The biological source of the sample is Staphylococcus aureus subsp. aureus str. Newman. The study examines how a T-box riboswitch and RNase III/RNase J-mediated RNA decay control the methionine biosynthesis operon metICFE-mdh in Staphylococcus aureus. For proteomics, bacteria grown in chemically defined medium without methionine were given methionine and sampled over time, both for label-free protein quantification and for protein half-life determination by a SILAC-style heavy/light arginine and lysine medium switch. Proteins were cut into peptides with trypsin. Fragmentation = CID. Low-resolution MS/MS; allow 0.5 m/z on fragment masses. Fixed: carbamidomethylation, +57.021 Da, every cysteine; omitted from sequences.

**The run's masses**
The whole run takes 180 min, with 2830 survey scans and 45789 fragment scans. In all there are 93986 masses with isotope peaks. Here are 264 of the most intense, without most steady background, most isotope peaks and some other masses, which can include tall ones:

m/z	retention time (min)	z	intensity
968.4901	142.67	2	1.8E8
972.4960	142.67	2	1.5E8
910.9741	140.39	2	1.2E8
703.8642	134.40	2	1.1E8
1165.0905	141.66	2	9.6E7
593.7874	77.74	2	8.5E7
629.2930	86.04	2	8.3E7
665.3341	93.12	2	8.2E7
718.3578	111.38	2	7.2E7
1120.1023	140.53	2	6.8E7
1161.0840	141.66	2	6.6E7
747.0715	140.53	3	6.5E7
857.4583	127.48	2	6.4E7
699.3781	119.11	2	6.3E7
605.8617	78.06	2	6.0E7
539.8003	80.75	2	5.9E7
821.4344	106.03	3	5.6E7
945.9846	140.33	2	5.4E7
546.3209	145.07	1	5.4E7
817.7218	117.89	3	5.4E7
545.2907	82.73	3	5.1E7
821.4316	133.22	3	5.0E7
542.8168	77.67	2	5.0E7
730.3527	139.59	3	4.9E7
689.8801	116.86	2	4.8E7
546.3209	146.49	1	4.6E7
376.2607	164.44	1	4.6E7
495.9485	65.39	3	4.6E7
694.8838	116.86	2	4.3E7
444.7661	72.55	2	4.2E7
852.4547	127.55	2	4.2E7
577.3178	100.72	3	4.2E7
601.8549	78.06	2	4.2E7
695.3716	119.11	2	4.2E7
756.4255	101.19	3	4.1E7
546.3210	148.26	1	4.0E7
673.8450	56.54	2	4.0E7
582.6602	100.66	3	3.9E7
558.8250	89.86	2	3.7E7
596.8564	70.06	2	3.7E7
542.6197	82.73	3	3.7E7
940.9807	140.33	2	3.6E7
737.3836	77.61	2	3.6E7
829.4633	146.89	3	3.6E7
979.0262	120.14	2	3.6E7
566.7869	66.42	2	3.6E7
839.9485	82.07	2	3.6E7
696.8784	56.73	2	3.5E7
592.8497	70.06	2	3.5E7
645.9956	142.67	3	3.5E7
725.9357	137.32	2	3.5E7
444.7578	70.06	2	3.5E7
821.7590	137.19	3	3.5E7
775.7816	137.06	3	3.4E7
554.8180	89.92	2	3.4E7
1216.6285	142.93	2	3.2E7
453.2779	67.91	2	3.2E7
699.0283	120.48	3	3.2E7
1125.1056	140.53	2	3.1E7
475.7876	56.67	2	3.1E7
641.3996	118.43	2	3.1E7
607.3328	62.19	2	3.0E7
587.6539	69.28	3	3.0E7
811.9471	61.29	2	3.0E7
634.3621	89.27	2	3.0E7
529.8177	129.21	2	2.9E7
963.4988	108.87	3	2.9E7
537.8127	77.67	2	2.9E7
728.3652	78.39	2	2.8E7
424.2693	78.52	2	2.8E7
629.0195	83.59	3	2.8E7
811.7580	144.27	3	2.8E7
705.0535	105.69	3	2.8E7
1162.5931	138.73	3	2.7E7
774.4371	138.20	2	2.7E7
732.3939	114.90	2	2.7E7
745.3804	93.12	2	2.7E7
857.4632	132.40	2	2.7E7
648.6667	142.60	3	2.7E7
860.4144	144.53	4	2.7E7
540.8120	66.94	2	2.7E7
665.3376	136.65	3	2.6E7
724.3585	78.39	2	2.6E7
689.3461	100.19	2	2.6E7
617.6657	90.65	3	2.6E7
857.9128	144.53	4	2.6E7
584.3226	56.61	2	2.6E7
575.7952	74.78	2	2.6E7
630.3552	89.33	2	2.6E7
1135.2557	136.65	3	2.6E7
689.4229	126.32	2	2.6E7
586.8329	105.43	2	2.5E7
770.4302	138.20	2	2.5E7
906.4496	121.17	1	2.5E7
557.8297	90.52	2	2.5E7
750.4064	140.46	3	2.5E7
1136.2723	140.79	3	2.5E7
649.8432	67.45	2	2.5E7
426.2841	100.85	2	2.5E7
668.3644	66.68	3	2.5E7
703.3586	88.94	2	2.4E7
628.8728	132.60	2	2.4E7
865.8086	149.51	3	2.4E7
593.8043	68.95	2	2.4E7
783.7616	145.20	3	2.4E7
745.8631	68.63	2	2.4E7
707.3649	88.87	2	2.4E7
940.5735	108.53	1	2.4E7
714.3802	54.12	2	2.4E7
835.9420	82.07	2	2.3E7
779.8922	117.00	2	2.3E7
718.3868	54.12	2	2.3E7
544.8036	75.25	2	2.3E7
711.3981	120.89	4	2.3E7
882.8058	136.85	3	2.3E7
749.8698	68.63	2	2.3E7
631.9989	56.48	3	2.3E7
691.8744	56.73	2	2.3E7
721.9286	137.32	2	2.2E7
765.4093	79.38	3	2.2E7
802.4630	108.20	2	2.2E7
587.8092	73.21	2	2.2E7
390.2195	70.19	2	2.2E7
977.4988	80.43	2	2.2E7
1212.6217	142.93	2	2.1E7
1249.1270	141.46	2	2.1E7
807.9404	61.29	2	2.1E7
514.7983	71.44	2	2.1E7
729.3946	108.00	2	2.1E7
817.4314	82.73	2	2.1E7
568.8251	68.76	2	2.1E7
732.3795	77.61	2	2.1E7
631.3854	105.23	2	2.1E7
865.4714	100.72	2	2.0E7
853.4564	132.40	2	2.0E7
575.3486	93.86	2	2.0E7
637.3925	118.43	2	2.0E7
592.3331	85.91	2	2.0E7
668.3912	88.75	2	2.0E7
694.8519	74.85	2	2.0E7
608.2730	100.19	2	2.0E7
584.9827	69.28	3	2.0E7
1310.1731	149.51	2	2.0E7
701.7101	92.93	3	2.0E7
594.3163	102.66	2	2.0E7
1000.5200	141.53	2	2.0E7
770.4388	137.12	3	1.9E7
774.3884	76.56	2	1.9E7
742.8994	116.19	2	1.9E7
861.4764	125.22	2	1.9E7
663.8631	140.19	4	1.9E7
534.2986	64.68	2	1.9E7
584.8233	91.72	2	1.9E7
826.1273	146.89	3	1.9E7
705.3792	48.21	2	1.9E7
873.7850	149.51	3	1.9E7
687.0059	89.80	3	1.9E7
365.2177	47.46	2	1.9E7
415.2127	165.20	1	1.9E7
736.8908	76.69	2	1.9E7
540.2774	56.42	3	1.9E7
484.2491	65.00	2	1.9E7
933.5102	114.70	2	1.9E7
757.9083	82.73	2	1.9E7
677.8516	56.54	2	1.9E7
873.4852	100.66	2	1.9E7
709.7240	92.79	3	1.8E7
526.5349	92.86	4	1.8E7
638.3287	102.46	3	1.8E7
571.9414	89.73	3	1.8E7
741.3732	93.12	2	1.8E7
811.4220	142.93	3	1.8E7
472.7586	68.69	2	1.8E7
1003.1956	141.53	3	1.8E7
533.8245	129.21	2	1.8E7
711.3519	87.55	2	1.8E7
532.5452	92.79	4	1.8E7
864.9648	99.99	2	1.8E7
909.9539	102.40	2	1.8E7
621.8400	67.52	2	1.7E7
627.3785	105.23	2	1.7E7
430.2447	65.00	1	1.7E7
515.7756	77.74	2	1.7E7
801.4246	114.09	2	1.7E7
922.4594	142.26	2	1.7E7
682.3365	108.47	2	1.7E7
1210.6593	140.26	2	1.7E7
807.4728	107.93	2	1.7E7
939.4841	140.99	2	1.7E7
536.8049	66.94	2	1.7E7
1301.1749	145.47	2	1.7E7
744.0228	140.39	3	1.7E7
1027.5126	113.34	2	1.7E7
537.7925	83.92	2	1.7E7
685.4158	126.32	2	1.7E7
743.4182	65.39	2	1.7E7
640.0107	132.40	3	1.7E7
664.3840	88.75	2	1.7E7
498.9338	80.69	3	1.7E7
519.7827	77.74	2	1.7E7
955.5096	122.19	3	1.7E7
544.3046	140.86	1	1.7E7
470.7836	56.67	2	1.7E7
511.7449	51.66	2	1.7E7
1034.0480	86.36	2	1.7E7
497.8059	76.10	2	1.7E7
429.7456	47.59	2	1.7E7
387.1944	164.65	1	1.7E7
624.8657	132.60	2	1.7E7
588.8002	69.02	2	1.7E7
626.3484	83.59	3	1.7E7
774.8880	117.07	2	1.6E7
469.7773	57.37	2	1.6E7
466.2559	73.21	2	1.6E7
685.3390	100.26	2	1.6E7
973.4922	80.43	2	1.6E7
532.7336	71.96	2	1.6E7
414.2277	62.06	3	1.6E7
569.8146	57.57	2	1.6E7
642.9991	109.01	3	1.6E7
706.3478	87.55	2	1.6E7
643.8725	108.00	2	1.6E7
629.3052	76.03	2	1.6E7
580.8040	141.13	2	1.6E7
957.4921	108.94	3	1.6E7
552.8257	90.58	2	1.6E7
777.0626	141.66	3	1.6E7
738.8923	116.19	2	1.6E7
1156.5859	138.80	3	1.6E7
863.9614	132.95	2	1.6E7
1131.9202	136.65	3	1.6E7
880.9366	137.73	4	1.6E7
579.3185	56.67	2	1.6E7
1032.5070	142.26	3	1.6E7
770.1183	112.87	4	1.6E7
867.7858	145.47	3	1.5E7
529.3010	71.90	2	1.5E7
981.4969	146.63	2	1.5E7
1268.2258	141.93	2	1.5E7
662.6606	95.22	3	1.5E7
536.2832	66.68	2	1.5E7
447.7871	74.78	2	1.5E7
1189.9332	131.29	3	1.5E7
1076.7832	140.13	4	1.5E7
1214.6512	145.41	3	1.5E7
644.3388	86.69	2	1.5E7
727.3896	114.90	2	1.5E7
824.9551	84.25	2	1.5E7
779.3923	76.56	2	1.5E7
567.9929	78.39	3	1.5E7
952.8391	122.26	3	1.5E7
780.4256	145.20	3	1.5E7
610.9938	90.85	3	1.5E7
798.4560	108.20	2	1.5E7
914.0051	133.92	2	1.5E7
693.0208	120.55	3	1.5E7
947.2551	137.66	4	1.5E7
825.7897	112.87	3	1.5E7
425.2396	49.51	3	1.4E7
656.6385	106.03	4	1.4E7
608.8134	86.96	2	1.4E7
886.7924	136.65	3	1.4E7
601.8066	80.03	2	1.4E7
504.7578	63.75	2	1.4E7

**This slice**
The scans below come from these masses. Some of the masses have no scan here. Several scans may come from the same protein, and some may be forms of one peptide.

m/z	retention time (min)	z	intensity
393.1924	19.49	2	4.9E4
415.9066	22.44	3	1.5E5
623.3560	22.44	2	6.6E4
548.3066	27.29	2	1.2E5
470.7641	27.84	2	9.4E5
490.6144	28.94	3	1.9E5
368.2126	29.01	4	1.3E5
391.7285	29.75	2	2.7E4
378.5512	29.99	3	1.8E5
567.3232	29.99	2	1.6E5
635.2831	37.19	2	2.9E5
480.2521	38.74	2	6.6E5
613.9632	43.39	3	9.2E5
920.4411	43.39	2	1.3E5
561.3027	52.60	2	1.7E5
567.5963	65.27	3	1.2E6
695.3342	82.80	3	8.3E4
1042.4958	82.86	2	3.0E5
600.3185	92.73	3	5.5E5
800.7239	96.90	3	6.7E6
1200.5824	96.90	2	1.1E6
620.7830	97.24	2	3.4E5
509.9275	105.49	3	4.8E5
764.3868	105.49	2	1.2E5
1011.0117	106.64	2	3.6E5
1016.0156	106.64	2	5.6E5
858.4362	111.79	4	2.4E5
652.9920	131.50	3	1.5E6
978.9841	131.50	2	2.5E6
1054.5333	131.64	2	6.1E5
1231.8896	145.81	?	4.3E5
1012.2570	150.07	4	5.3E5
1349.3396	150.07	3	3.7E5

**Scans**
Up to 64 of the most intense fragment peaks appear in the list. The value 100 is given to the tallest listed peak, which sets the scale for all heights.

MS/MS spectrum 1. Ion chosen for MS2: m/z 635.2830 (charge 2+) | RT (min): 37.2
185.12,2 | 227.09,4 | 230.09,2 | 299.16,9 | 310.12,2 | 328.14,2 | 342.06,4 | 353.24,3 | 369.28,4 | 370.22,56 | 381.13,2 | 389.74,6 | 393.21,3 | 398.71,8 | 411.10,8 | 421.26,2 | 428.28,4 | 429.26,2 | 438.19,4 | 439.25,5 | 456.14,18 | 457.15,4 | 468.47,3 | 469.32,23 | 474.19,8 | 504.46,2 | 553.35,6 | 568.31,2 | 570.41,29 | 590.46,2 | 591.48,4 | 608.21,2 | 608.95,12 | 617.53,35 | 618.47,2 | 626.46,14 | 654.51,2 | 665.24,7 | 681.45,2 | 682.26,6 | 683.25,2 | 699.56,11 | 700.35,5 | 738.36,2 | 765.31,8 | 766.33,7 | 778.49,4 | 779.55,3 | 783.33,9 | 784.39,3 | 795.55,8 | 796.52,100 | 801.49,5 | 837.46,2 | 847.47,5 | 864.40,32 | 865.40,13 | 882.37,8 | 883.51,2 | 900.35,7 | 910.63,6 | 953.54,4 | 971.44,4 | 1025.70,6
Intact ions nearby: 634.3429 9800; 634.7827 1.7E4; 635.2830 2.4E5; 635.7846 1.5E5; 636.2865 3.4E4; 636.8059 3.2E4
Labelled peaks: {"185.12": "y(1) +R(+10)", "299.16": "y(2) +N", "370.22": "y(3) +A", "469.32": "y(4) +V", "570.41": "y(5) +T", "699.56": "y(6) +E", "796.52": "y(7) +P", "398.71": "y(7)++", "910.63": "y(8) +N", "1025.70": "y(9) +D", "474.19": "b(4)", "801.49": "b(7) +PET", "900.35": "b(8) +V", "971.44": "b(9) +A", "353.24": "y(3)-NH3", "681.45": "y(6)-H2O", "778.49": "y(7)-H2O", "227.09": "b(2)-H2O", "342.06": "b(3)-H2O", "783.33": "b(7)-H2O", "882.37": "b(8)-H2O", "953.54": "b(9)-H2O", "456.14": "b(4)-H2O or y(8)++", "626.46": "prec-H2O++"}
Likeliest peptide: EDDNPETVANR(+10) (prob. 0.99)
Source protein: Adenylate kinase (adk, P65201)

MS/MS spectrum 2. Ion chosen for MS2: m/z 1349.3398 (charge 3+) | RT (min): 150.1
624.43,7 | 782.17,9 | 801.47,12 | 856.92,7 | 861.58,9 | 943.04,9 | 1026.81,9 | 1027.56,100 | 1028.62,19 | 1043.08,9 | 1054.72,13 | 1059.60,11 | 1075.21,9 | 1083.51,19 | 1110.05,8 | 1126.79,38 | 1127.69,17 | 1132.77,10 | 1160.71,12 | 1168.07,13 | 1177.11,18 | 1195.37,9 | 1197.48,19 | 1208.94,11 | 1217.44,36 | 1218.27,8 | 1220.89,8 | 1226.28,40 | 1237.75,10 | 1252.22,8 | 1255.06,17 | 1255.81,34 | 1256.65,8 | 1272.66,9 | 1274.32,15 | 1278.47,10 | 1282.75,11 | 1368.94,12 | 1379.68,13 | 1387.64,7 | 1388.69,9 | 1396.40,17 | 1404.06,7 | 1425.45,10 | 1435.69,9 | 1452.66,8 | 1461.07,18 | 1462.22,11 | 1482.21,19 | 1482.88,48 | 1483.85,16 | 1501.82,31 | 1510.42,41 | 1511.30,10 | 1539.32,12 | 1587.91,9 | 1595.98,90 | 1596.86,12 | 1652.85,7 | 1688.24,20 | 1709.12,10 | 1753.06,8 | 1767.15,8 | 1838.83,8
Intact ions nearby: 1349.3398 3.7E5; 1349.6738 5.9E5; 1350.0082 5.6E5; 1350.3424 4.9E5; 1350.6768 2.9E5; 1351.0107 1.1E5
Labelled peaks: {"801.47": "y(6)", "1027.56": "y(8) +PE", "1126.79": "y(9) +V", "1255.81": "y(10) +E", "1368.94": "y(11) +I", "1482.88": "y(12) +N", "1595.98": "y(13) +I", "1054.72": "y(18)++", "1195.37": "y(20)++ +DR(+10)", "1425.45": "y(24)++", "1482.21": "y(25)++ +I", "1083.51": "b(19)++", "1226.28": "b(22)++ +DAV", "1282.75": "b(23)++ +I", "1396.40": "b(25)++ +NI", "1461.07": "b(26)++ +E", "1510.42": "b(27)++ +V", "1237.75": "y(10)-H2O", "1217.44": "b(22)-H2O++", "1688.24": "y(29)++ or b(30)++", "1028.62": "y(8) M+1", "1127.69": "y(9) M+1", "1256.65": "y(10) M+1", "1483.85": "y(12) M+1", "1596.86": "y(13) M+1"}
Likeliest peptide: TIEQAEALNNIMSELDR(+10)NIDAVINIEVPEEELMNR(+10) (prob. 0.90)
Source protein: Adenylate kinase (adk, P65201)

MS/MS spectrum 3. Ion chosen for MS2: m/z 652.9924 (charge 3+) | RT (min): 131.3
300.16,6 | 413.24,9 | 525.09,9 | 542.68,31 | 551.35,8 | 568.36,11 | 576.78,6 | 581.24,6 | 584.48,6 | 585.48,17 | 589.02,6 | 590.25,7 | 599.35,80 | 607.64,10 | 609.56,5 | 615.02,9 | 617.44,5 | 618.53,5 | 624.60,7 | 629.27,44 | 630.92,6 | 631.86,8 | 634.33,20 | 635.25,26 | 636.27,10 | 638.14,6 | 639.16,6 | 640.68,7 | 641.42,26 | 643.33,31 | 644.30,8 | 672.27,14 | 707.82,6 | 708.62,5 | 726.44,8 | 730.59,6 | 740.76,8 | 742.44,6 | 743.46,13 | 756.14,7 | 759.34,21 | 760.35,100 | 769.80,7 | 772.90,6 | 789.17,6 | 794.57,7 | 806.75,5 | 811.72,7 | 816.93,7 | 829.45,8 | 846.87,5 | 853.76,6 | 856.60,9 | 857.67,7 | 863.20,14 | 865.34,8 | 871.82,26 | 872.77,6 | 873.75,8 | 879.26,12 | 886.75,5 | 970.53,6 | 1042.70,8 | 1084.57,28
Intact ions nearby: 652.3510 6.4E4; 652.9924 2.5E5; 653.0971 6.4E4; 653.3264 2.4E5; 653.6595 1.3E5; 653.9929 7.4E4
Labelled peaks: {"300.16": "y(2) +DR(+10)", "413.24": "y(3) +L", "629.27": "y(5) +SE", "760.35": "y(6) +M", "551.35": "y(9)++ +NNI", "607.64": "y(10)++ +L", "643.33": "y(11)++ +A", "707.82": "y(12)++ +E", "871.82": "y(15)++ +EQA", "672.27": "b(6)", "856.60": "b(8) +AL", "970.53": "b(9) +N", "1084.57": "b(10) +N", "542.68": "b(10)++", "599.35": "b(11)++ +I", "772.90": "b(14)++ +MSE", "829.45": "b(15)++ +L", "742.44": "y(6)-H2O", "634.33": "y(11)-H2O++", "726.44": "b(7)-NH3", "743.46": "b(7) or y(13)++"}
Likeliest peptide: TIEQAEALNNIMSELDR(+10) (prob. 0.99)
Source protein: Adenylate kinase (adk, P65201)

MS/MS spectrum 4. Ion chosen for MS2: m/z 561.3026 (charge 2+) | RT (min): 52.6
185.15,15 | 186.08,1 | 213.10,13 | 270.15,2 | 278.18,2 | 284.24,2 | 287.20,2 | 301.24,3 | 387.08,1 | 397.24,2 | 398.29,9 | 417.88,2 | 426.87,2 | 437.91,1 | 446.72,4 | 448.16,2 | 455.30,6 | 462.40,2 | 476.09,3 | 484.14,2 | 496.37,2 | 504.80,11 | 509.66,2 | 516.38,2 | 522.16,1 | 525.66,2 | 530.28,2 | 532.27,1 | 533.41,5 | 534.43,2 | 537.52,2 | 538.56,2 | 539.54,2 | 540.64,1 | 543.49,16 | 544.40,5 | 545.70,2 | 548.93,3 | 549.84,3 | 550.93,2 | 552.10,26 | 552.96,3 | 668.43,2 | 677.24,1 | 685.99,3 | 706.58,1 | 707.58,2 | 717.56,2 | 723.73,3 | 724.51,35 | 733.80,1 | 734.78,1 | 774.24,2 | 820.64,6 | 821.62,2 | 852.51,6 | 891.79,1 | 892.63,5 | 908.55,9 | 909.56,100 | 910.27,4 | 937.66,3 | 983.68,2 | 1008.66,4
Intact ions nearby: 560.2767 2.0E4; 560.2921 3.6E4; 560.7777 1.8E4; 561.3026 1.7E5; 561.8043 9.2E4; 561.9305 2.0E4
Labelled peaks: {"185.15": "y(1) +R(+10)", "284.24": "y(2) +V", "852.51": "y(6)", "909.56": "y(7) +G", "455.30": "y(7)++", "1008.66": "y(8) +V", "504.80": "y(8)++", "213.10": "b(2) +IV", "270.15": "b(3) +G", "937.66": "b(8)", "533.41": "a(5)", "398.29": "y(3) or b(4)", "724.51": "y(5) or b(6)", "552.10": "prec-H2O++"}
Likeliest peptide: IVGQYYNVR(+10) (prob. 0.99)
Source protein: Chromosomal replication initiator protein DnaA (dnaA, A6QD41)

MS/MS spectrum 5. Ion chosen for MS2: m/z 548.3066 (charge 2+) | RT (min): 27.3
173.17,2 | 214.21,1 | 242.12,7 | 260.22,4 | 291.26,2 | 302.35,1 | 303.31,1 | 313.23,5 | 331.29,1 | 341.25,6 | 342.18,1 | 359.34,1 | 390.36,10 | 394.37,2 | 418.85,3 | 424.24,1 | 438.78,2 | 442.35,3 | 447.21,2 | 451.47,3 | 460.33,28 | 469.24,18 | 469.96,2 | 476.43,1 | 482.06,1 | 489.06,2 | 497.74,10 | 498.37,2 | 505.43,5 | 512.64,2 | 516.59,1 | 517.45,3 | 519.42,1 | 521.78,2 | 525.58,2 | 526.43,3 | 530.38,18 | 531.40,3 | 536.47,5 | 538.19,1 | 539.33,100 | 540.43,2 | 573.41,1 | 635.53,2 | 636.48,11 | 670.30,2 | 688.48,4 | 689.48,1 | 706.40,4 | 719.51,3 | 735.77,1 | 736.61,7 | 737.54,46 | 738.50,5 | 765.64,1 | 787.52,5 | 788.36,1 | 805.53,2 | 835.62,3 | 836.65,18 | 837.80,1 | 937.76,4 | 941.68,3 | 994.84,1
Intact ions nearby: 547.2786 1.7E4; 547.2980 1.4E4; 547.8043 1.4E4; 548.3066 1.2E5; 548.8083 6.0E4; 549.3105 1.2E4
Labelled peaks: {"291.26": "y(2) +K(+8)K(+8)", "390.36": "y(3) +V", "505.43": "y(4) +D", "636.48": "y(5) +M", "737.54": "y(6) +T", "836.65": "y(7) +V", "418.85": "y(7)++", "937.76": "y(8) +T", "469.24": "y(8)++", "497.74": "y(9)++ +G", "260.22": "b(3) +TGT", "460.33": "b(5) +VT", "706.40": "b(7) +MD", "805.53": "b(8) +V", "941.68": "b(9) +K(+8)", "719.51": "y(6)-H2O", "242.12": "b(3)-H2O", "341.25": "b(4)-H2O", "442.35": "b(5)-H2O", "688.48": "b(7)-H2O", "787.52": "b(8)-H2O", "539.33": "prec-H2O++", "689.48": "b(7)-H2O M+1", "738.50": "y(6) M+1", "788.36": "b(8)-H2O M+1", "837.80": "y(7) M+1"}
Likeliest peptide: TGTVTMDVK(+8)K(+8) (prob. 0.99)
Source protein: Large ribosomal subunit protein uL1 (rplA, A6QEJ0)

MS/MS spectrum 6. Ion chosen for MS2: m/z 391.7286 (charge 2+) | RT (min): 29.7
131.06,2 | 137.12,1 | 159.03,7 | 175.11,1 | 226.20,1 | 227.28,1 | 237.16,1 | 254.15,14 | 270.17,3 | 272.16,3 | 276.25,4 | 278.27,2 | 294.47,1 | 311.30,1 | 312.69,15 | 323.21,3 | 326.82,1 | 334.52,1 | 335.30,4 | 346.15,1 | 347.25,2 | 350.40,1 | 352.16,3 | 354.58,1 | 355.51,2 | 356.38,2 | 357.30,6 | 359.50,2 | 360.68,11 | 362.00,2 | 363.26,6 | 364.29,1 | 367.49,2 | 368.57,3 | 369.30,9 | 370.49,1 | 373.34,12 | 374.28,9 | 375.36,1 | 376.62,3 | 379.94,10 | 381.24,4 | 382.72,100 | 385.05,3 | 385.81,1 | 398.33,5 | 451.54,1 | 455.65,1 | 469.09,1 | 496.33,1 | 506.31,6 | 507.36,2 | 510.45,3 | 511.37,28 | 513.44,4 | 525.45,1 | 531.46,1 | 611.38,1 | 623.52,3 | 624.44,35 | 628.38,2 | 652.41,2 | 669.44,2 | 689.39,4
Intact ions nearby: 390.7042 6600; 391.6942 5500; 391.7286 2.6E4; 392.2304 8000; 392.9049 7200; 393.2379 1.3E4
Labelled peaks: {"270.17": "y(2) +DK(+8)", "398.33": "y(3) +Q", "511.37": "y(4) +I", "624.44": "y(5) +L", "312.69": "y(5)++", "363.26": "y(6)++ +T", "159.03": "b(2) +GT", "272.16": "b(3) +L", "513.44": "b(5) +IQ", "381.24": "y(3)-NH3", "254.15": "b(3)-H2O", "131.06": "a(2)", "357.30": "a(4)", "382.72": "prec-H2O++"}
Likeliest peptide: GTLIQDK(+8) (prob. 0.99)
Source protein: Protein DltD (dltD, A0A0H3K6Z5)

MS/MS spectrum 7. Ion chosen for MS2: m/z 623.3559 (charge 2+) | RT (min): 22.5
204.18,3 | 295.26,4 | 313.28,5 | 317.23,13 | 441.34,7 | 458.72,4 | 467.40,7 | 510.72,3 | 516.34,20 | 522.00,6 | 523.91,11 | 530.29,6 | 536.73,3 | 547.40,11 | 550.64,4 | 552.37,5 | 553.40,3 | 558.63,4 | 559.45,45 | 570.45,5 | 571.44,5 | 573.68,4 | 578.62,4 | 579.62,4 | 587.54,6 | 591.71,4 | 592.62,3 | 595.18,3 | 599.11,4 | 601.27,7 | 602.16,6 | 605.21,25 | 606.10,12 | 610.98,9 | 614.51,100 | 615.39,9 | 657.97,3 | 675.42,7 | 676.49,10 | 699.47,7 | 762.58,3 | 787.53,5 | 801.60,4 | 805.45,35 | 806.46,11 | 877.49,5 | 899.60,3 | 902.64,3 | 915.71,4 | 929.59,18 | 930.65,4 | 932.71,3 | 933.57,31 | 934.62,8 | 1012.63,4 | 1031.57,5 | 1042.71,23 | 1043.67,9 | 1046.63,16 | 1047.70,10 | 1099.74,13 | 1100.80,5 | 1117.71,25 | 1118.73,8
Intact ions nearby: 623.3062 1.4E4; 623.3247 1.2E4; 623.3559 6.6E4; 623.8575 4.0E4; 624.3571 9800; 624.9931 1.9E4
Labelled peaks: {"204.18": "y(2) +GK", "317.23": "y(3) +L", "547.40": "y(5) +TE", "676.49": "y(6) +E", "805.45": "y(7) +E", "933.57": "y(8) +K", "467.40": "y(8)++", "1046.63": "y(9) +I", "523.91": "y(9)++", "1117.71": "y(10) +A", "559.45": "y(10)++", "313.28": "b(3) +KAI", "441.34": "b(4) +K", "570.45": "b(5) +E", "699.47": "b(6) +E", "929.59": "b(8) +TE", "1042.71": "b(9) +L", "1099.74": "b(10) +G", "530.29": "y(5)-NH3", "787.53": "y(7)-H2O", "295.26": "b(3)-H2O", "552.37": "b(5)-H2O", "614.51": "prec-H2O++", "806.46": "y(7) M+1", "930.65": "b(8) M+1", "934.62": "y(8) M+1", "1043.67": "b(9) M+1", "1047.70": "y(9) M+1", "1100.80": "b(10) M+1", "1118.73": "y(10) M+1"}
Likeliest peptide: KAIKEETELGK (prob. 0.99)
Source protein: Adenylate kinase (adk, P65201)

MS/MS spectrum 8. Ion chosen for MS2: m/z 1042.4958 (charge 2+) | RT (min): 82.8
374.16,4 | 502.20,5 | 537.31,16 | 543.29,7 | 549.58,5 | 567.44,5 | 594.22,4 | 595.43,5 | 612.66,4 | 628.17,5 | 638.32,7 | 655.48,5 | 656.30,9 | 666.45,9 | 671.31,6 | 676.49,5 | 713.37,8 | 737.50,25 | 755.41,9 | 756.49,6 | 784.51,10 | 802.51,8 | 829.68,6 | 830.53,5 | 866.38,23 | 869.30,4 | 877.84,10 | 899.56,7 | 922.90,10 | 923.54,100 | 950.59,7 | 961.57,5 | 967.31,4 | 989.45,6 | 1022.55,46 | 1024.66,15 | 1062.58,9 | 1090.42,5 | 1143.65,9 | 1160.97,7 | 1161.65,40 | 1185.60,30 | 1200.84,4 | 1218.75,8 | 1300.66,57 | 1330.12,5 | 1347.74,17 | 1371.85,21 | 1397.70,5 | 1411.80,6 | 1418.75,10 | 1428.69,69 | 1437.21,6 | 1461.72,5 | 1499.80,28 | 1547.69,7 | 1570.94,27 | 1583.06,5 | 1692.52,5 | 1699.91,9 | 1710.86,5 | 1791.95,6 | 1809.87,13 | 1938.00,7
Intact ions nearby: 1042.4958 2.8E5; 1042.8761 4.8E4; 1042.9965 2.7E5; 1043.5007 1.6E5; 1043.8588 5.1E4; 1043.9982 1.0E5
Labelled peaks: {"537.31": "y(4)", "666.45": "y(5) +E", "737.50": "y(6) +A", "866.38": "y(7) +E", "923.54": "y(8) +G", "1022.55": "y(9) +V", "1185.60": "y(10) +Y", "1300.66": "y(11) +D", "1371.85": "y(12) +A", "1428.69": "y(13) +G", "1499.80": "y(14) +A", "1570.94": "y(15) +A", "1699.91": "y(16) +E", "950.59": "y(18)++ +EA", "656.30": "b(7)", "713.37": "b(8) +G", "784.51": "b(9) +A", "899.56": "b(10) +D", "1062.58": "b(11) +Y", "1161.65": "b(12) +V", "1218.75": "b(13) +G", "1347.74": "b(14) +E", "1418.75": "b(15) +A", "1547.69": "b(16) +E", "1710.86": "b(17) +Y", "1809.87": "b(18) +V", "1938.00": "b(19) +Q", "1411.80": "y(13)-NH3", "567.44": "b(6)-H2O", "638.32": "b(7)-H2O", "1143.65": "b(12)-H2O", "1791.95": "b(18)-H2O"}
Likeliest peptide: IAEAEAAGADYVGEAEYVQK (prob. 0.99)
Source protein: Large ribosomal subunit protein uL1 (rplA, A6QEJ0)

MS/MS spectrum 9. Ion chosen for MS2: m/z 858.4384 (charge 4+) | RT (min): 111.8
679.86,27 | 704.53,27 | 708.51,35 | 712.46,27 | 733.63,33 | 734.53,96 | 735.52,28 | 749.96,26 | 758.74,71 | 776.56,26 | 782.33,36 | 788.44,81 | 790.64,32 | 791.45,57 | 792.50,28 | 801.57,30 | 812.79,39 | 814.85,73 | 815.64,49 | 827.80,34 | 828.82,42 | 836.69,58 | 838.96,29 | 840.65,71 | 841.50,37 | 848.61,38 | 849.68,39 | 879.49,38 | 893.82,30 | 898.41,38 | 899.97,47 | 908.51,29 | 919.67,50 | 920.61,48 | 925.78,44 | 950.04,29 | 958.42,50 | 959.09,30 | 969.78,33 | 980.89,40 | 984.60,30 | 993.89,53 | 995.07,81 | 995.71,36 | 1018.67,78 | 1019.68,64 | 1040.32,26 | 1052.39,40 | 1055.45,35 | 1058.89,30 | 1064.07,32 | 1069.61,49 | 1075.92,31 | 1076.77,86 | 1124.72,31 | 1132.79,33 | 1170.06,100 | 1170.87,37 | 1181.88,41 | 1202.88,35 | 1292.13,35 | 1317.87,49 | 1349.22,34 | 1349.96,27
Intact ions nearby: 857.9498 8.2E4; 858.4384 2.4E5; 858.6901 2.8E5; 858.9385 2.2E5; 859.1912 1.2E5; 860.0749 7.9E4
Labelled peaks: {"734.53": "y(7)", "848.61": "y(8) +N", "995.71": "y(9) +F", "814.85": "y(15)++", "879.49": "y(16)++ +E", "995.07": "y(19)++ +GSS", "1076.77": "y(20)++ +Y", "1181.88": "y(22)++ +PI", "1069.61": "b(8)", "958.42": "b(16)++", "1170.06": "b(20)++", "1292.13": "b(22)++ +PF", "1349.22": "b(23)++ +N", "735.52": "y(7) M+1"}
Likeliest peptide: LYESNK(+8)YYPIYGSSELGK(+8)DDPFNPAIALNK(+8) (prob. 0.99)
Source protein: Protein DltD (dltD, A0A0H3K6Z5)

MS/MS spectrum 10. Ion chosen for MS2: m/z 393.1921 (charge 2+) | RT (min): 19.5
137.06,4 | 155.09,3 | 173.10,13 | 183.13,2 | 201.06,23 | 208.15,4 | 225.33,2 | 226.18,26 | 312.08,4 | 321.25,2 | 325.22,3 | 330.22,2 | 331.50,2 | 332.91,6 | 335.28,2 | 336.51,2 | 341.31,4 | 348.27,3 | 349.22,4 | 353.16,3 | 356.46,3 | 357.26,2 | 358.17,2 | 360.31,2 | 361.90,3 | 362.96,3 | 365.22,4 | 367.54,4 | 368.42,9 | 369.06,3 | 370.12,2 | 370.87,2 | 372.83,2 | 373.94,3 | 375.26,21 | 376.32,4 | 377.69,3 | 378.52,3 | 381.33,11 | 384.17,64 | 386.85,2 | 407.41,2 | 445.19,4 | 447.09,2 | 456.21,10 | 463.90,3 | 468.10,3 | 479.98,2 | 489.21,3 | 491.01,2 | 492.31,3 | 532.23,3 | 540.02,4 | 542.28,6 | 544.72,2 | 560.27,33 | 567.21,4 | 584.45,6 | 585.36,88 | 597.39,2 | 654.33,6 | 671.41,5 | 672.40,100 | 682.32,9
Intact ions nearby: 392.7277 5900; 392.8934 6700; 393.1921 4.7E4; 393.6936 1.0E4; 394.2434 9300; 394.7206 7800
Labelled peaks: {"155.09": "y(1) +K(+8)", "226.18": "y(2) +A", "341.31": "y(3) +D", "456.21": "y(4) +D", "585.36": "y(5) +E", "672.40": "y(6) +S", "201.06": "b(2) +IS", "445.19": "b(4) +ED", "560.27": "b(5) +D", "208.15": "y(2)-H2O", "654.33": "y(6)-H2O", "542.28": "b(5)-H2O", "173.10": "a(2)", "384.17": "prec-H2O++"}
Likeliest peptide: ISEDDAK(+8) (prob. 0.99)
Source protein: Adenylate kinase (adk, P65201)

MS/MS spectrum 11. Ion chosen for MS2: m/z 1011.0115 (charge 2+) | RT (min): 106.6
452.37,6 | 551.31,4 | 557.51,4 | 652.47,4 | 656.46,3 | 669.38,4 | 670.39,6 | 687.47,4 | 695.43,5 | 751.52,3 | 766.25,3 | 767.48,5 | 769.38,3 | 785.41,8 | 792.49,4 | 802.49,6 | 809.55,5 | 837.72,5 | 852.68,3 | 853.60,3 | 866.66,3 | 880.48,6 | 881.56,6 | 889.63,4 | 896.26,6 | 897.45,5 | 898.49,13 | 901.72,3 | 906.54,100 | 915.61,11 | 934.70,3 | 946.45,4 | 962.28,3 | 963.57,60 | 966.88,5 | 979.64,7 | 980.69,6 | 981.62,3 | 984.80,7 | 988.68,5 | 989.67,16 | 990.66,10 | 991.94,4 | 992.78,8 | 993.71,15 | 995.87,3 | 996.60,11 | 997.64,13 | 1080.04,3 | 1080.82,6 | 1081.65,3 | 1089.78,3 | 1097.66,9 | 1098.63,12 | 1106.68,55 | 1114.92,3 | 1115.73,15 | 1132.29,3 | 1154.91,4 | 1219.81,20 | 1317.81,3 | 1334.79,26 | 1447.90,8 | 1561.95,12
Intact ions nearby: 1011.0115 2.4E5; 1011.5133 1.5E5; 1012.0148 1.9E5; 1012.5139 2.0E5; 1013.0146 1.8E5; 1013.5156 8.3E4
Labelled peaks: {"452.37": "y(3) +YNR", "551.31": "y(4) +V", "695.43": "y(6) +GS", "809.55": "y(7) +N", "906.54": "y(8) +P", "1106.68": "y(10) +VT", "1219.81": "y(11) +I", "1334.79": "y(12) +D", "1447.90": "y(13) +L", "1561.95": "y(14) +N", "687.47": "b(6)", "802.49": "b(7) +D", "915.61": "b(8) +I", "1115.73": "b(10) +VT", "792.49": "y(7)-NH3", "889.63": "y(8)-NH3", "989.67": "y(9)-H2O", "1317.81": "y(12)-NH3", "557.51": "b(5)-NH3", "669.38": "b(6)-H2O", "670.39": "b(6)-NH3", "785.41": "b(7)-NH3", "898.49": "b(8)-NH3", "996.60": "b(9)-H2O", "997.64": "b(9)-NH3", "1097.66": "b(10)-H2O", "1098.63": "b(10)-NH3", "990.66": "y(9)-H2O M+1"}
Likeliest peptide: MNTLNLDIVTPNGSVYNR (prob. 0.99)
Source protein: ATP synthase epsilon chain (atpC, A6QIU6)

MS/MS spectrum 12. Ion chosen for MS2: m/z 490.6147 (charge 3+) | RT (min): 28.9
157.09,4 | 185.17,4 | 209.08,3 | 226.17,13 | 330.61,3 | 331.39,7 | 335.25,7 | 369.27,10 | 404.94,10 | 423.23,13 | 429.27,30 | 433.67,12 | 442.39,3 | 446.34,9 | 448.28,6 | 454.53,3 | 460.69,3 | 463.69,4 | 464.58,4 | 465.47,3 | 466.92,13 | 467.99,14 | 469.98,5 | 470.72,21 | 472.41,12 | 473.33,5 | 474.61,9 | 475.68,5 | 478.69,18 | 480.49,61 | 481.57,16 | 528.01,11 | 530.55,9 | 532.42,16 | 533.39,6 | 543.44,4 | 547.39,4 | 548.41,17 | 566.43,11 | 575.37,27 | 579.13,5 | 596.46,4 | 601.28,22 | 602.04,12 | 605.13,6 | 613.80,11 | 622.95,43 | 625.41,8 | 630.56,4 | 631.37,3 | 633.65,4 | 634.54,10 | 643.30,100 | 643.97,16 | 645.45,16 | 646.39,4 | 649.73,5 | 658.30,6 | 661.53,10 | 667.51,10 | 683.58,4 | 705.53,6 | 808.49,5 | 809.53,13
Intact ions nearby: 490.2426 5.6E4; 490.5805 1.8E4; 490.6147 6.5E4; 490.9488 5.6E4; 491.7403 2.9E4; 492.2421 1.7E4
Labelled peaks: {"226.17": "y(2) +AK(+8)", "548.41": "y(5) +GK(+8)E", "661.53": "y(6) +L", "331.39": "y(6)++", "446.34": "y(8)++ +TE", "575.37": "y(10)++ +EE", "643.30": "y(11)++ +K(+8)", "185.17": "b(2) +AI", "809.53": "b(7)", "622.95": "b(11)++"}
Likeliest peptide: AIK(+8)EETELGK(+8)EAK(+8) (prob. 0.99)
Source protein: Adenylate kinase (adk, P65201)

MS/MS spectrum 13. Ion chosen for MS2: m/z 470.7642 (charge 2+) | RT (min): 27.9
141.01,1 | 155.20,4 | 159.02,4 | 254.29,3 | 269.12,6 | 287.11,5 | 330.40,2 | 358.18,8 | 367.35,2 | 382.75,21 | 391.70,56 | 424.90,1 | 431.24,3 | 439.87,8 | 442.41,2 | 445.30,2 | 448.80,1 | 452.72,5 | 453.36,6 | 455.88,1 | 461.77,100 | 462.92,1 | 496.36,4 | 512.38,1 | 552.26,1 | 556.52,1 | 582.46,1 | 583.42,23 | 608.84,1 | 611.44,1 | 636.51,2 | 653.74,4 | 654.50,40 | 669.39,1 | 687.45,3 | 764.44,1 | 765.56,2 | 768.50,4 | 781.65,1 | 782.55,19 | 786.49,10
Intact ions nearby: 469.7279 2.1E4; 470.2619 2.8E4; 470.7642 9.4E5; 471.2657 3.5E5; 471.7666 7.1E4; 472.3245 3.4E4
Labelled peaks: {"155.20": "y(1) +K(+8)", "254.29": "y(2) +V", "367.35": "y(3) +I", "496.36": "y(4) +E", "583.42": "y(5) +S", "654.50": "y(6) +A", "782.55": "y(7) +Q", "391.70": "y(7)++", "159.02": "b(2) +GT", "287.11": "b(3) +Q", "358.18": "b(4) +A", "445.30": "b(5) +S", "687.45": "b(7) +EI", "786.49": "b(8) +V", "765.56": "y(7)-NH3", "382.75": "y(7)-H2O++", "269.12": "b(3)-H2O", "768.50": "b(8)-H2O", "461.77": "prec-H2O++"}
Likeliest peptide: GTQASEIVK(+8) (prob. 0.99)
Source protein: Adenylate kinase (adk, P65201)

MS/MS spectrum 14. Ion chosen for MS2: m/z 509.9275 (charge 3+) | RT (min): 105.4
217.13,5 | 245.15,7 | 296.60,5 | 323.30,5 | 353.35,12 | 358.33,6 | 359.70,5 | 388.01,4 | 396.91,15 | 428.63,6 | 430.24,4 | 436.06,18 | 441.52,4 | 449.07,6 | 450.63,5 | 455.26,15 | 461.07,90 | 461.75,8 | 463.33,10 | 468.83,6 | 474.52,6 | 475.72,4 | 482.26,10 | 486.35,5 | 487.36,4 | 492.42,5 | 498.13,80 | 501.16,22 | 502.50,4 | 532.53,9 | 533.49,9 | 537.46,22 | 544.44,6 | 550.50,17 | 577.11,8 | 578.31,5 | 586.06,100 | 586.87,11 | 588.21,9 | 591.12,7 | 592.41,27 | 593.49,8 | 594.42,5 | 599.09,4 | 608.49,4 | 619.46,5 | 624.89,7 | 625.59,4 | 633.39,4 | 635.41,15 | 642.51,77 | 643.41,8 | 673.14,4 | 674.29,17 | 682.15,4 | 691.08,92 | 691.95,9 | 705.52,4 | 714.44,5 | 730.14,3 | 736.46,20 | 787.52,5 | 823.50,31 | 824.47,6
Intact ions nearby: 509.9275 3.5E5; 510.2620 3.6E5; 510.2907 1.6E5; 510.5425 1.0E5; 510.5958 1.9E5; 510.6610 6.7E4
Labelled peaks: {"463.33": "y(3) +MFR(+10)", "635.41": "y(5) +GD", "736.46": "y(6) +T", "823.50": "y(7) +S", "468.83": "y(8)++ +I", "537.46": "y(9)++ +H", "586.06": "y(10)++ +P", "642.51": "y(11)++ +I", "691.08": "y(12)++ +P", "461.07": "y(12)+++", "245.15": "b(2) +FP", "358.33": "b(3) +I", "592.41": "b(5) +PH", "705.52": "b(6) +I", "353.35": "b(6)++", "396.91": "b(7)++ +S", "533.49": "b(10)++ +TGD", "455.26": "b(4) or y(12)-H2O+++", "593.49": "b(5) M+1", "824.47": "y(7) M+1"}
Likeliest peptide: FPIPHISTGDMFR(+10) (prob. 0.99)
Source protein: Adenylate kinase (adk, P65201)

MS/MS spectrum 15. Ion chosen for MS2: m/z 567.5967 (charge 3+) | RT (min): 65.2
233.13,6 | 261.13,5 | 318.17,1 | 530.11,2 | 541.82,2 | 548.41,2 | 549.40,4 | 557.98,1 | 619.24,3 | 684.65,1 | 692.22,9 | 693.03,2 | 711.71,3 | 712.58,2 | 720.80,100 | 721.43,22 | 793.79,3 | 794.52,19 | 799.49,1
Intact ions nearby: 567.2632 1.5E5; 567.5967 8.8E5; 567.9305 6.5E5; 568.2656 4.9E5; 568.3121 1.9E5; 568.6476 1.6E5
Labelled peaks: {"619.24": "y(5)", "720.80": "b(12)++"}
Likeliest peptide: GRYYLNGEEIEDDK (prob. 0.60)
Source protein: Uncharacterized protein (NWMN_0795, A0A0H3KBP9), if the peptide is right

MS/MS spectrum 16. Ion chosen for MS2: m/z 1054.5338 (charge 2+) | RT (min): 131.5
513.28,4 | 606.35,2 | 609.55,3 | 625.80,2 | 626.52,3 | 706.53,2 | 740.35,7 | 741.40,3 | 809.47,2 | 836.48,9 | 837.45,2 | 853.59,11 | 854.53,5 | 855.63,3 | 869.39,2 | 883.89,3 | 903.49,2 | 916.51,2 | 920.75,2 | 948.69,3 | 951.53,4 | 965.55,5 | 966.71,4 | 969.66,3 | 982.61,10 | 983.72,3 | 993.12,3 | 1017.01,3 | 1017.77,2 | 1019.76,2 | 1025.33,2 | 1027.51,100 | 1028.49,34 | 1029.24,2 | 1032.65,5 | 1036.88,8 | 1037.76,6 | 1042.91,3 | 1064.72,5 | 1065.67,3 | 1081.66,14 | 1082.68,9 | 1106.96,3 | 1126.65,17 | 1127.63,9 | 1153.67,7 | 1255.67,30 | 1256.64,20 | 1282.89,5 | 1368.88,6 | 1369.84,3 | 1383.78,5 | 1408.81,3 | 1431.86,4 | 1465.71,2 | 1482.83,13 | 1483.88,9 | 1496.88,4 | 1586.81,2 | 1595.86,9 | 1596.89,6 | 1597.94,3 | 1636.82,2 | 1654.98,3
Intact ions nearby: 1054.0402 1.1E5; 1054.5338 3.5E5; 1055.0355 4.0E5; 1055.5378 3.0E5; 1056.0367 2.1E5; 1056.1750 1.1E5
Relative to scan 2, this peptide measures about 1937.94 Da lighter. Shared peaks include that scan's y(8), y(9), y(10), y(11), y(12) and y(13).
Labelled peaks: {"1027.51": "y(8)", "1126.65": "y(9) +V", "1255.67": "y(10) +E", "1368.88": "y(11) +I", "1482.83": "y(12) +N", "1595.86": "y(13) +I", "513.28": "b(5)", "626.52": "b(6) +I", "740.35": "b(7) +N", "853.59": "b(8) +I", "982.61": "b(9) +E", "1081.66": "b(10) +V", "1465.71": "y(12)-NH3", "609.55": "b(6)-NH3", "836.48": "b(8)-NH3", "965.55": "b(9)-NH3", "1064.72": "b(10)-NH3", "1408.81": "a(13)", "741.40": "b(7) M+1", "837.45": "b(8)-NH3 M+1", "854.53": "b(8) M+1", "966.71": "b(9)-NH3 M+1", "983.72": "b(9) M+1", "1028.49": "y(8) M+1", "1065.67": "b(10)-NH3 M+1", "1082.68": "b(10) M+1", "1127.63": "y(9) M+1", "1256.64": "y(10) M+1", "1369.84": "y(11) M+1", "1483.88": "y(12) M+1", "1596.89": "y(13) M+1"}
Likeliest peptide: NIDAVINIEVPEEELMNR(+10) (prob. 0.90)
Source protein: Adenylate kinase (adk, P65201)

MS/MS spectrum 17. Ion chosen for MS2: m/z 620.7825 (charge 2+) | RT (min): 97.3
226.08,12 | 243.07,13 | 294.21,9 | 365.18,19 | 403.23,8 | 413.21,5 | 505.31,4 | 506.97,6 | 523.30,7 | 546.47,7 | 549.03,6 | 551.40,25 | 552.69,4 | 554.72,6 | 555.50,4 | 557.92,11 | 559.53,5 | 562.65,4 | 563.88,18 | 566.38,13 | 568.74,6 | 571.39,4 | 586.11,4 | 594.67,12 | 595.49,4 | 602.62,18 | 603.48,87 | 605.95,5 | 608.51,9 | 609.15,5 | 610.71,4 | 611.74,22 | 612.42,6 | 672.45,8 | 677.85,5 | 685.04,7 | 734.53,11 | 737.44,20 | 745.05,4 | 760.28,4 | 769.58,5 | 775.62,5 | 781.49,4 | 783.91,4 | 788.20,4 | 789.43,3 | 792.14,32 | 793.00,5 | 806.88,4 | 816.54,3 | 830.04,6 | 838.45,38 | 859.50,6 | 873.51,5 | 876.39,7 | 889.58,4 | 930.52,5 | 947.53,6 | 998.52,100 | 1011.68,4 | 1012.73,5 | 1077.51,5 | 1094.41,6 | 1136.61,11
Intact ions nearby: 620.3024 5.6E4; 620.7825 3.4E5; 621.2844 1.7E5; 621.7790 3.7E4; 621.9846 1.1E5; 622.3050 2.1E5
Labelled peaks: {"294.21": "y(2) +FK", "365.18": "y(3) +A", "551.40": "y(4) +W", "737.44": "y(5) +W", "838.45": "y(6) +T", "998.52": "y(7) +C", "563.88": "y(8)++ +Q", "243.07": "b(2) +NQ", "403.23": "b(3) +C", "876.39": "b(6) +TWW", "947.53": "b(7) +A", "1094.41": "b(8) +F", "226.08": "b(2)-NH3", "1077.51": "b(8)-NH3", "611.74": "prec-H2O++"}
Likeliest peptide: NQCTWWAFK (prob. 0.99)
Source protein: Secretory antigen SsaA homolog (NWMN_2443, A0A0H3KAL3)

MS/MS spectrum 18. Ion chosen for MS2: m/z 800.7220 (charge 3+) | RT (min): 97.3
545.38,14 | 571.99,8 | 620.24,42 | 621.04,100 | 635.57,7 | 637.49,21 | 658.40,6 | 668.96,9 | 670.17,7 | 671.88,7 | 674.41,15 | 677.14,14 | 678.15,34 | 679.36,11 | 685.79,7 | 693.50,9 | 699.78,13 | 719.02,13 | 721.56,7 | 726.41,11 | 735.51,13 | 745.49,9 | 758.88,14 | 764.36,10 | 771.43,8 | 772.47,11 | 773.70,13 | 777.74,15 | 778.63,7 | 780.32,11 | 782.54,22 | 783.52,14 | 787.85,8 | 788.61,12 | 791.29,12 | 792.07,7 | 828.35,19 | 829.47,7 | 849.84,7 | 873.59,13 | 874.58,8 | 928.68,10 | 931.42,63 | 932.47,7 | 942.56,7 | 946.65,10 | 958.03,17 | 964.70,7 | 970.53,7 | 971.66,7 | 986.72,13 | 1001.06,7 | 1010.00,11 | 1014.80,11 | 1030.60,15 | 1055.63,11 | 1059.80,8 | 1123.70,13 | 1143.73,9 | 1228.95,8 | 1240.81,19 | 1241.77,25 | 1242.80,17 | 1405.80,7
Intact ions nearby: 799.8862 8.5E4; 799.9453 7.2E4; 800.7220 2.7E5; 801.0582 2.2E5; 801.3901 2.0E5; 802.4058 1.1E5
Labelled peaks: {"545.38": "y(4)", "674.41": "y(5) +E", "745.49": "y(6) +A", "931.42": "y(8) +GE", "1030.60": "y(9) +V", "719.02": "y(13)++", "693.50": "b(7)", "964.70": "b(10) +EAA", "685.79": "b(14)++", "735.51": "b(15)++ +V", "764.36": "b(16)++ +G", "828.35": "b(17)++ +E", "928.68": "b(19)++ +AE", "1010.00": "b(20)++ +Y", "1059.80": "b(21)++ +V", "1123.70": "b(22)++ +Q", "726.41": "b(15)-H2O++", "1001.06": "b(20)-H2O++", "932.47": "y(8) M+1"}
Likeliest peptide: GDK(+8)IAEAEAAGADYVGEAEYVQK(+8) (prob. 0.99)
Source protein: Large ribosomal subunit protein uL1 (rplA, A6QEJ0)

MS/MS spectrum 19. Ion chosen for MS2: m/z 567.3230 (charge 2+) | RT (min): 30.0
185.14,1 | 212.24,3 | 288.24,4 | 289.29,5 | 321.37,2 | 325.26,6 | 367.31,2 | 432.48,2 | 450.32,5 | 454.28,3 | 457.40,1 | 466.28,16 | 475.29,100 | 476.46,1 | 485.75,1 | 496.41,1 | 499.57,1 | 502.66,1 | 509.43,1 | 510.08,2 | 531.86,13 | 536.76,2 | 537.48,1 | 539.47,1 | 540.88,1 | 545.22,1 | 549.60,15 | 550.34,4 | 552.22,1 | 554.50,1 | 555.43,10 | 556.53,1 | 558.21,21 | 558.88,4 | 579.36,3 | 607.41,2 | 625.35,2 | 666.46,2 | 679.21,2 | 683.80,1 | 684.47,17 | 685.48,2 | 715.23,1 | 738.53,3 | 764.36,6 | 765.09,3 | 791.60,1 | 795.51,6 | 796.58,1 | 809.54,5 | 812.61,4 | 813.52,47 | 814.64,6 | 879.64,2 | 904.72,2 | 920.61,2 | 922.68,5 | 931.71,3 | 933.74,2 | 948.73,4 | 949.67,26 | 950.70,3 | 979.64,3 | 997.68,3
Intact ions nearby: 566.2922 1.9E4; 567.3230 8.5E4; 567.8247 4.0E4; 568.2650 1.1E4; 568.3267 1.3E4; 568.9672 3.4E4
Against scan 12, the neutral mass is about 336.19 Da lighter. The peaks in common include scan 12's b(7). Shifted by that mass, divided by the ion's charge: scan 12's y(5) to 212.24 (y(2) here), y(6) to 325.26 (y(3) here), y(11)++ to 475.29 (y(8)++ here).
Labelled peaks: {"212.24": "y(2) +GK(+8)", "325.26": "y(3) +L", "454.28": "y(4) +E", "555.43": "y(5) +T", "684.47": "y(6) +E", "813.52": "y(7) +E", "949.67": "y(8) +K(+8)", "475.29": "y(8)++", "531.86": "y(9)++ +I", "450.32": "b(4)", "579.36": "b(5) +E", "809.54": "b(7) +TE", "922.68": "b(8) +L", "979.64": "b(9) +G", "795.51": "y(7)-H2O", "931.71": "y(8)-H2O", "466.28": "y(8)-H2O++", "558.21": "prec-H2O++", "556.53": "y(5) M+1", "685.48": "y(6) M+1", "796.58": "y(7)-H2O M+1", "814.64": "y(7) M+1", "950.70": "y(8) M+1"}
Likeliest peptide: AIK(+8)EETELGK(+8) (prob. 0.99)
Source protein: Adenylate kinase (adk, P65201)

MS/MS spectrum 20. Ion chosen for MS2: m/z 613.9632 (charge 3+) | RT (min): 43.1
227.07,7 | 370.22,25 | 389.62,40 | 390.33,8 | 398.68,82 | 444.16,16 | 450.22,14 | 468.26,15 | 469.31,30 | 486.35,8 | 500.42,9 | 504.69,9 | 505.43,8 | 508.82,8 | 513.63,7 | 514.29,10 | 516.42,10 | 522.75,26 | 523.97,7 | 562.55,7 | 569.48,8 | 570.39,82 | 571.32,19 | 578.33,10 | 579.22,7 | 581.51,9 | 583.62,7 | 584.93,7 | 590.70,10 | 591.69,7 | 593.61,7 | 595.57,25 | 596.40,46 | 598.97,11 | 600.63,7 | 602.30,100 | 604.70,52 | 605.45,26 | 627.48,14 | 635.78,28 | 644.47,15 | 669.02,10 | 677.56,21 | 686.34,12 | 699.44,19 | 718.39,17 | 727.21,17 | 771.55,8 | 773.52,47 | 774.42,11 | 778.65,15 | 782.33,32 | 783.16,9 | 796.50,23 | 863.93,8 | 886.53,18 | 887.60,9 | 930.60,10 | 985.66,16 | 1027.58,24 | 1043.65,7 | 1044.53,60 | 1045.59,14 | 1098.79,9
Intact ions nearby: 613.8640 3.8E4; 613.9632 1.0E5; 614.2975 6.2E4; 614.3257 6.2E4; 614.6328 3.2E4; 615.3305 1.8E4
Relative to scan 1, the neutral mass is about 570.32 Da heavier. Recurring here: scan 1's y(3), y(4), y(5), y(6), y(7) and y(7)++. Moved by the same mass: scan 1's b(4) to 1044.53 (b(8) here).
Labelled peaks: {"370.22": "y(3) +ANR(+10)", "469.31": "y(4) +V", "570.39": "y(5) +T", "699.44": "y(6) +E", "796.50": "y(7) +P", "398.68": "y(7)++", "718.39": "y(12)++", "782.33": "y(13)++ +Q", "863.93": "y(14)++ +Y", "930.60": "b(7)", "1044.53": "b(8) +N", "522.75": "b(8)++", "686.34": "b(11)++ +PET", "771.55": "b(13)++ +VA", "773.52": "y(13)-H2O++", "677.56": "b(11)-H2O++", "635.78": "b(10)++ or y(11)++", "571.32": "y(5) M+1", "1045.59": "b(8) M+1"}
Likeliest peptide: LYQR(+10)EDDNPETVANR(+10) (prob. 0.99)
Source protein: Adenylate kinase (adk, P65201)

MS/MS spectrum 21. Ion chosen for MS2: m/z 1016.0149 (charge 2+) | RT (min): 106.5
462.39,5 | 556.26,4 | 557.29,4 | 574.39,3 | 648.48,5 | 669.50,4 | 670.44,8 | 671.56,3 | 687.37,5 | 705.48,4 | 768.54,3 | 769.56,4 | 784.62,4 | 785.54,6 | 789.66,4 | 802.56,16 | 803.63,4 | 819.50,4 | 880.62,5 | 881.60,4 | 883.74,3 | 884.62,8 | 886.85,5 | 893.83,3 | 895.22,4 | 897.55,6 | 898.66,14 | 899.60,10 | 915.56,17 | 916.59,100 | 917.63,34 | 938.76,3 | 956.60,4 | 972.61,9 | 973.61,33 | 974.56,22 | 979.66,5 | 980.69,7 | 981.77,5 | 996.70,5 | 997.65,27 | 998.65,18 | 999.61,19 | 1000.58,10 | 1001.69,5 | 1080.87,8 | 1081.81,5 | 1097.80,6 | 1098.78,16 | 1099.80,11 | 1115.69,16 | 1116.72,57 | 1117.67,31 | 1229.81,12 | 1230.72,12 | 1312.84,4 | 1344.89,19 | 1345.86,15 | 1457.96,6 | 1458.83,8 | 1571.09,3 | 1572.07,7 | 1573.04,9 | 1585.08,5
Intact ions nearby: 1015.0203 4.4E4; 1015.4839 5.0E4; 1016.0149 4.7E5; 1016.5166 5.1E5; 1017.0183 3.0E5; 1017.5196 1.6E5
Compared with scan 11, this peptide measures about 10.01 Da heavier. The peaks in common include that scan's b(7), b(8) and b(10). Shifted by that mass: scan 11's y(3) to 462.39, y(6) to 705.48, y(7) to 819.50, y(8) to 916.59, y(10) to 1116.72.
Labelled peaks: {"462.39": "y(3) +YNR(+10)", "648.48": "y(5) +SV", "705.48": "y(6) +G", "819.50": "y(7) +N", "916.59": "y(8) +P", "1116.72": "y(10) +VT", "1229.81": "y(11) +I", "1344.89": "y(12) +D", "1457.96": "y(13) +L", "1572.07": "y(14) +N", "893.83": "y(16)++ +TL", "574.39": "b(5)", "802.56": "b(7) +LD", "915.56": "b(8) +I", "1115.69": "b(10) +VT", "999.61": "y(9)-H2O", "557.29": "b(5)-NH3", "669.50": "b(6)-H2O", "670.44": "b(6)-NH3", "784.62": "b(7)-H2O", "785.54": "b(7)-NH3", "897.55": "b(8)-H2O", "996.70": "b(9)-H2O", "997.65": "b(9)-NH3", "1097.80": "b(10)-H2O", "898.66": "b(8)-NH3 or y(8)-H2O", "1098.78": "b(10)-NH3 or y(10)-H2O", "671.56": "b(6)-NH3 M+1", "803.63": "b(7) M+1", "917.63": "y(8) M+1", "998.65": "b(9)-NH3 M+1", "1117.67": "y(10) M+1", "1230.72": "y(11) M+1", "1345.86": "y(12) M+1", "1573.04": "y(14) M+1"}
Likeliest peptide: MNTLNLDIVTPNGSVYNR(+10) (prob. 0.99)
Source protein: ATP synthase epsilon chain (atpC, A6QIU6)

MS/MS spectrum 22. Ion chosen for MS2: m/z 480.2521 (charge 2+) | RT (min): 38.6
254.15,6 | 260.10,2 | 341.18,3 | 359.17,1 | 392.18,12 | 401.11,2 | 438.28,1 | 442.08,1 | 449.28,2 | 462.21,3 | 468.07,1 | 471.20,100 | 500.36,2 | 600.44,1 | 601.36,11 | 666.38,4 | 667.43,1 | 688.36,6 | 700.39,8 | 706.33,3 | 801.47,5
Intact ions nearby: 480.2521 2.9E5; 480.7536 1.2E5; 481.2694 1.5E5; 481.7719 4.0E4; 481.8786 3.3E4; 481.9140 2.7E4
Against scan 5, this peptide measures about 136.11 Da lighter. The peaks in common include scan 5's b(3) and b(7). Moved by the same mass, divided by the ion's charge: scan 5's y(3) to 254.15 (y(2) here), y(6) to 601.36 (y(5) here), y(7) to 700.39 (y(6) here), y(8) to 801.47 (y(7) here), y(8)++ to 401.11 (y(7)++ here).
Labelled peaks: {"254.15": "y(2) +VK(+8)", "601.36": "y(5) +TMD", "700.39": "y(6) +V", "801.47": "y(7) +T", "401.11": "y(7)++", "260.10": "b(3) +TGT", "359.17": "b(4) +V", "706.33": "b(7) +TMD", "392.18": "y(7)-H2O++", "341.18": "b(4)-H2O", "688.36": "b(7)-H2O", "471.20": "prec-H2O++"}
Likeliest peptide: TGTVTMDVK(+8) (prob. 0.99)
Source protein: Large ribosomal subunit protein uL1 (rplA, A6QEJ0)

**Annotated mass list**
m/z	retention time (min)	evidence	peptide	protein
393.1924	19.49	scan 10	ISEDDAK(+8)	adk
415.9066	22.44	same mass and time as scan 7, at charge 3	KAIKEETELGK	adk
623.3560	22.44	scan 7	KAIKEETELGK	adk
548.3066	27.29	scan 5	TGTVTMDVK(+8)K(+8)	rplA
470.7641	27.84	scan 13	GTQASEIVK(+8)	adk
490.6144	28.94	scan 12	AIK(+8)EETELGK(+8)EAK(+8)	adk
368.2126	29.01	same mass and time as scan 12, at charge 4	AIK(+8)EETELGK(+8)EAK(+8)	adk
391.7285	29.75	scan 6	GTLIQDK(+8)	dltD
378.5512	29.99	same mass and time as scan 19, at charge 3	AIK(+8)EETELGK(+8)	adk
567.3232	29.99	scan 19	AIK(+8)EETELGK(+8)	adk
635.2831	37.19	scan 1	EDDNPETVANR(+10)	adk
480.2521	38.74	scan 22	TGTVTMDVK(+8)	rplA
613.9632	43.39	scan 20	LYQR(+10)EDDNPETVANR(+10)	adk
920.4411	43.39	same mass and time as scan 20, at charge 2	LYQR(+10)EDDNPETVANR(+10)	adk
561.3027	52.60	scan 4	IVGQYYNVR(+10)	dnaA
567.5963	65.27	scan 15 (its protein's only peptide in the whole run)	GRYYLNGEEIEDDK (uncertain)	Uncharacterized protein (A0A0H3KBP9), if the peptide is right (rests on one peptide)
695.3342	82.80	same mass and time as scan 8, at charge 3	IAEAEAAGADYVGEAEYVQK	rplA
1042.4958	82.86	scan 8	IAEAEAAGADYVGEAEYVQK	rplA
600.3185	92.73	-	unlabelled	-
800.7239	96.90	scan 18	GDK(+8)IAEAEAAGADYVGEAEYVQK(+8)	rplA
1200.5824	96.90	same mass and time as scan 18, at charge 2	GDK(+8)IAEAEAAGADYVGEAEYVQK(+8)	rplA
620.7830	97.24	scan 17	NQCTWWAFK	Secretory antigen SsaA homolog (A0A0H3KAL3)
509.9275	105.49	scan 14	FPIPHISTGDMFR(+10)	adk
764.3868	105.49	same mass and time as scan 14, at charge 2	FPIPHISTGDMFR(+10)	adk
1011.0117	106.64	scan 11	MNTLNLDIVTPNGSVYNR	atpC
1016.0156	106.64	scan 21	MNTLNLDIVTPNGSVYNR(+10)	atpC
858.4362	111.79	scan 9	LYESNK(+8)YYPIYGSSELGK(+8)DDPFNPAIALNK(+8)	dltD
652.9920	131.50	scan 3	TIEQAEALNNIMSELDR(+10)	adk
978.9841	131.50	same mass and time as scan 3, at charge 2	TIEQAEALNNIMSELDR(+10)	adk
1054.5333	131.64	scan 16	NIDAVINIEVPEEELMNR(+10)	adk
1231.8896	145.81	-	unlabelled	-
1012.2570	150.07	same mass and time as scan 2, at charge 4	TIEQAEALNNIMSELDR(+10)NIDAVINIEVPEEELMNR(+10)	adk
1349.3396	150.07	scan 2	TIEQAEALNNIMSELDR(+10)NIDAVINIEVPEEELMNR(+10)	adk

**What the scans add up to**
- Scans 1, 2, 3, 7, 10, 12, 13, 14, 16, 19 and 20: 11 peptides of Adenylate kinase (adk, P65201). These scans cover residues 14-22, 24-50, 72-78, 89-123 and 157-171 of its 215 residues.
- Scans 5, 8, 18 and 22: 4 peptides of Large ribosomal subunit protein uL1 (rplA, A6QEJ0). These scans cover residues 81-103 and 142-151 of its 230 residues.
- Scans 6 and 9: 2 peptides of Protein DltD (dltD, A0A0H3K6Z5). These scans cover residues 50-86 of its 391 residues.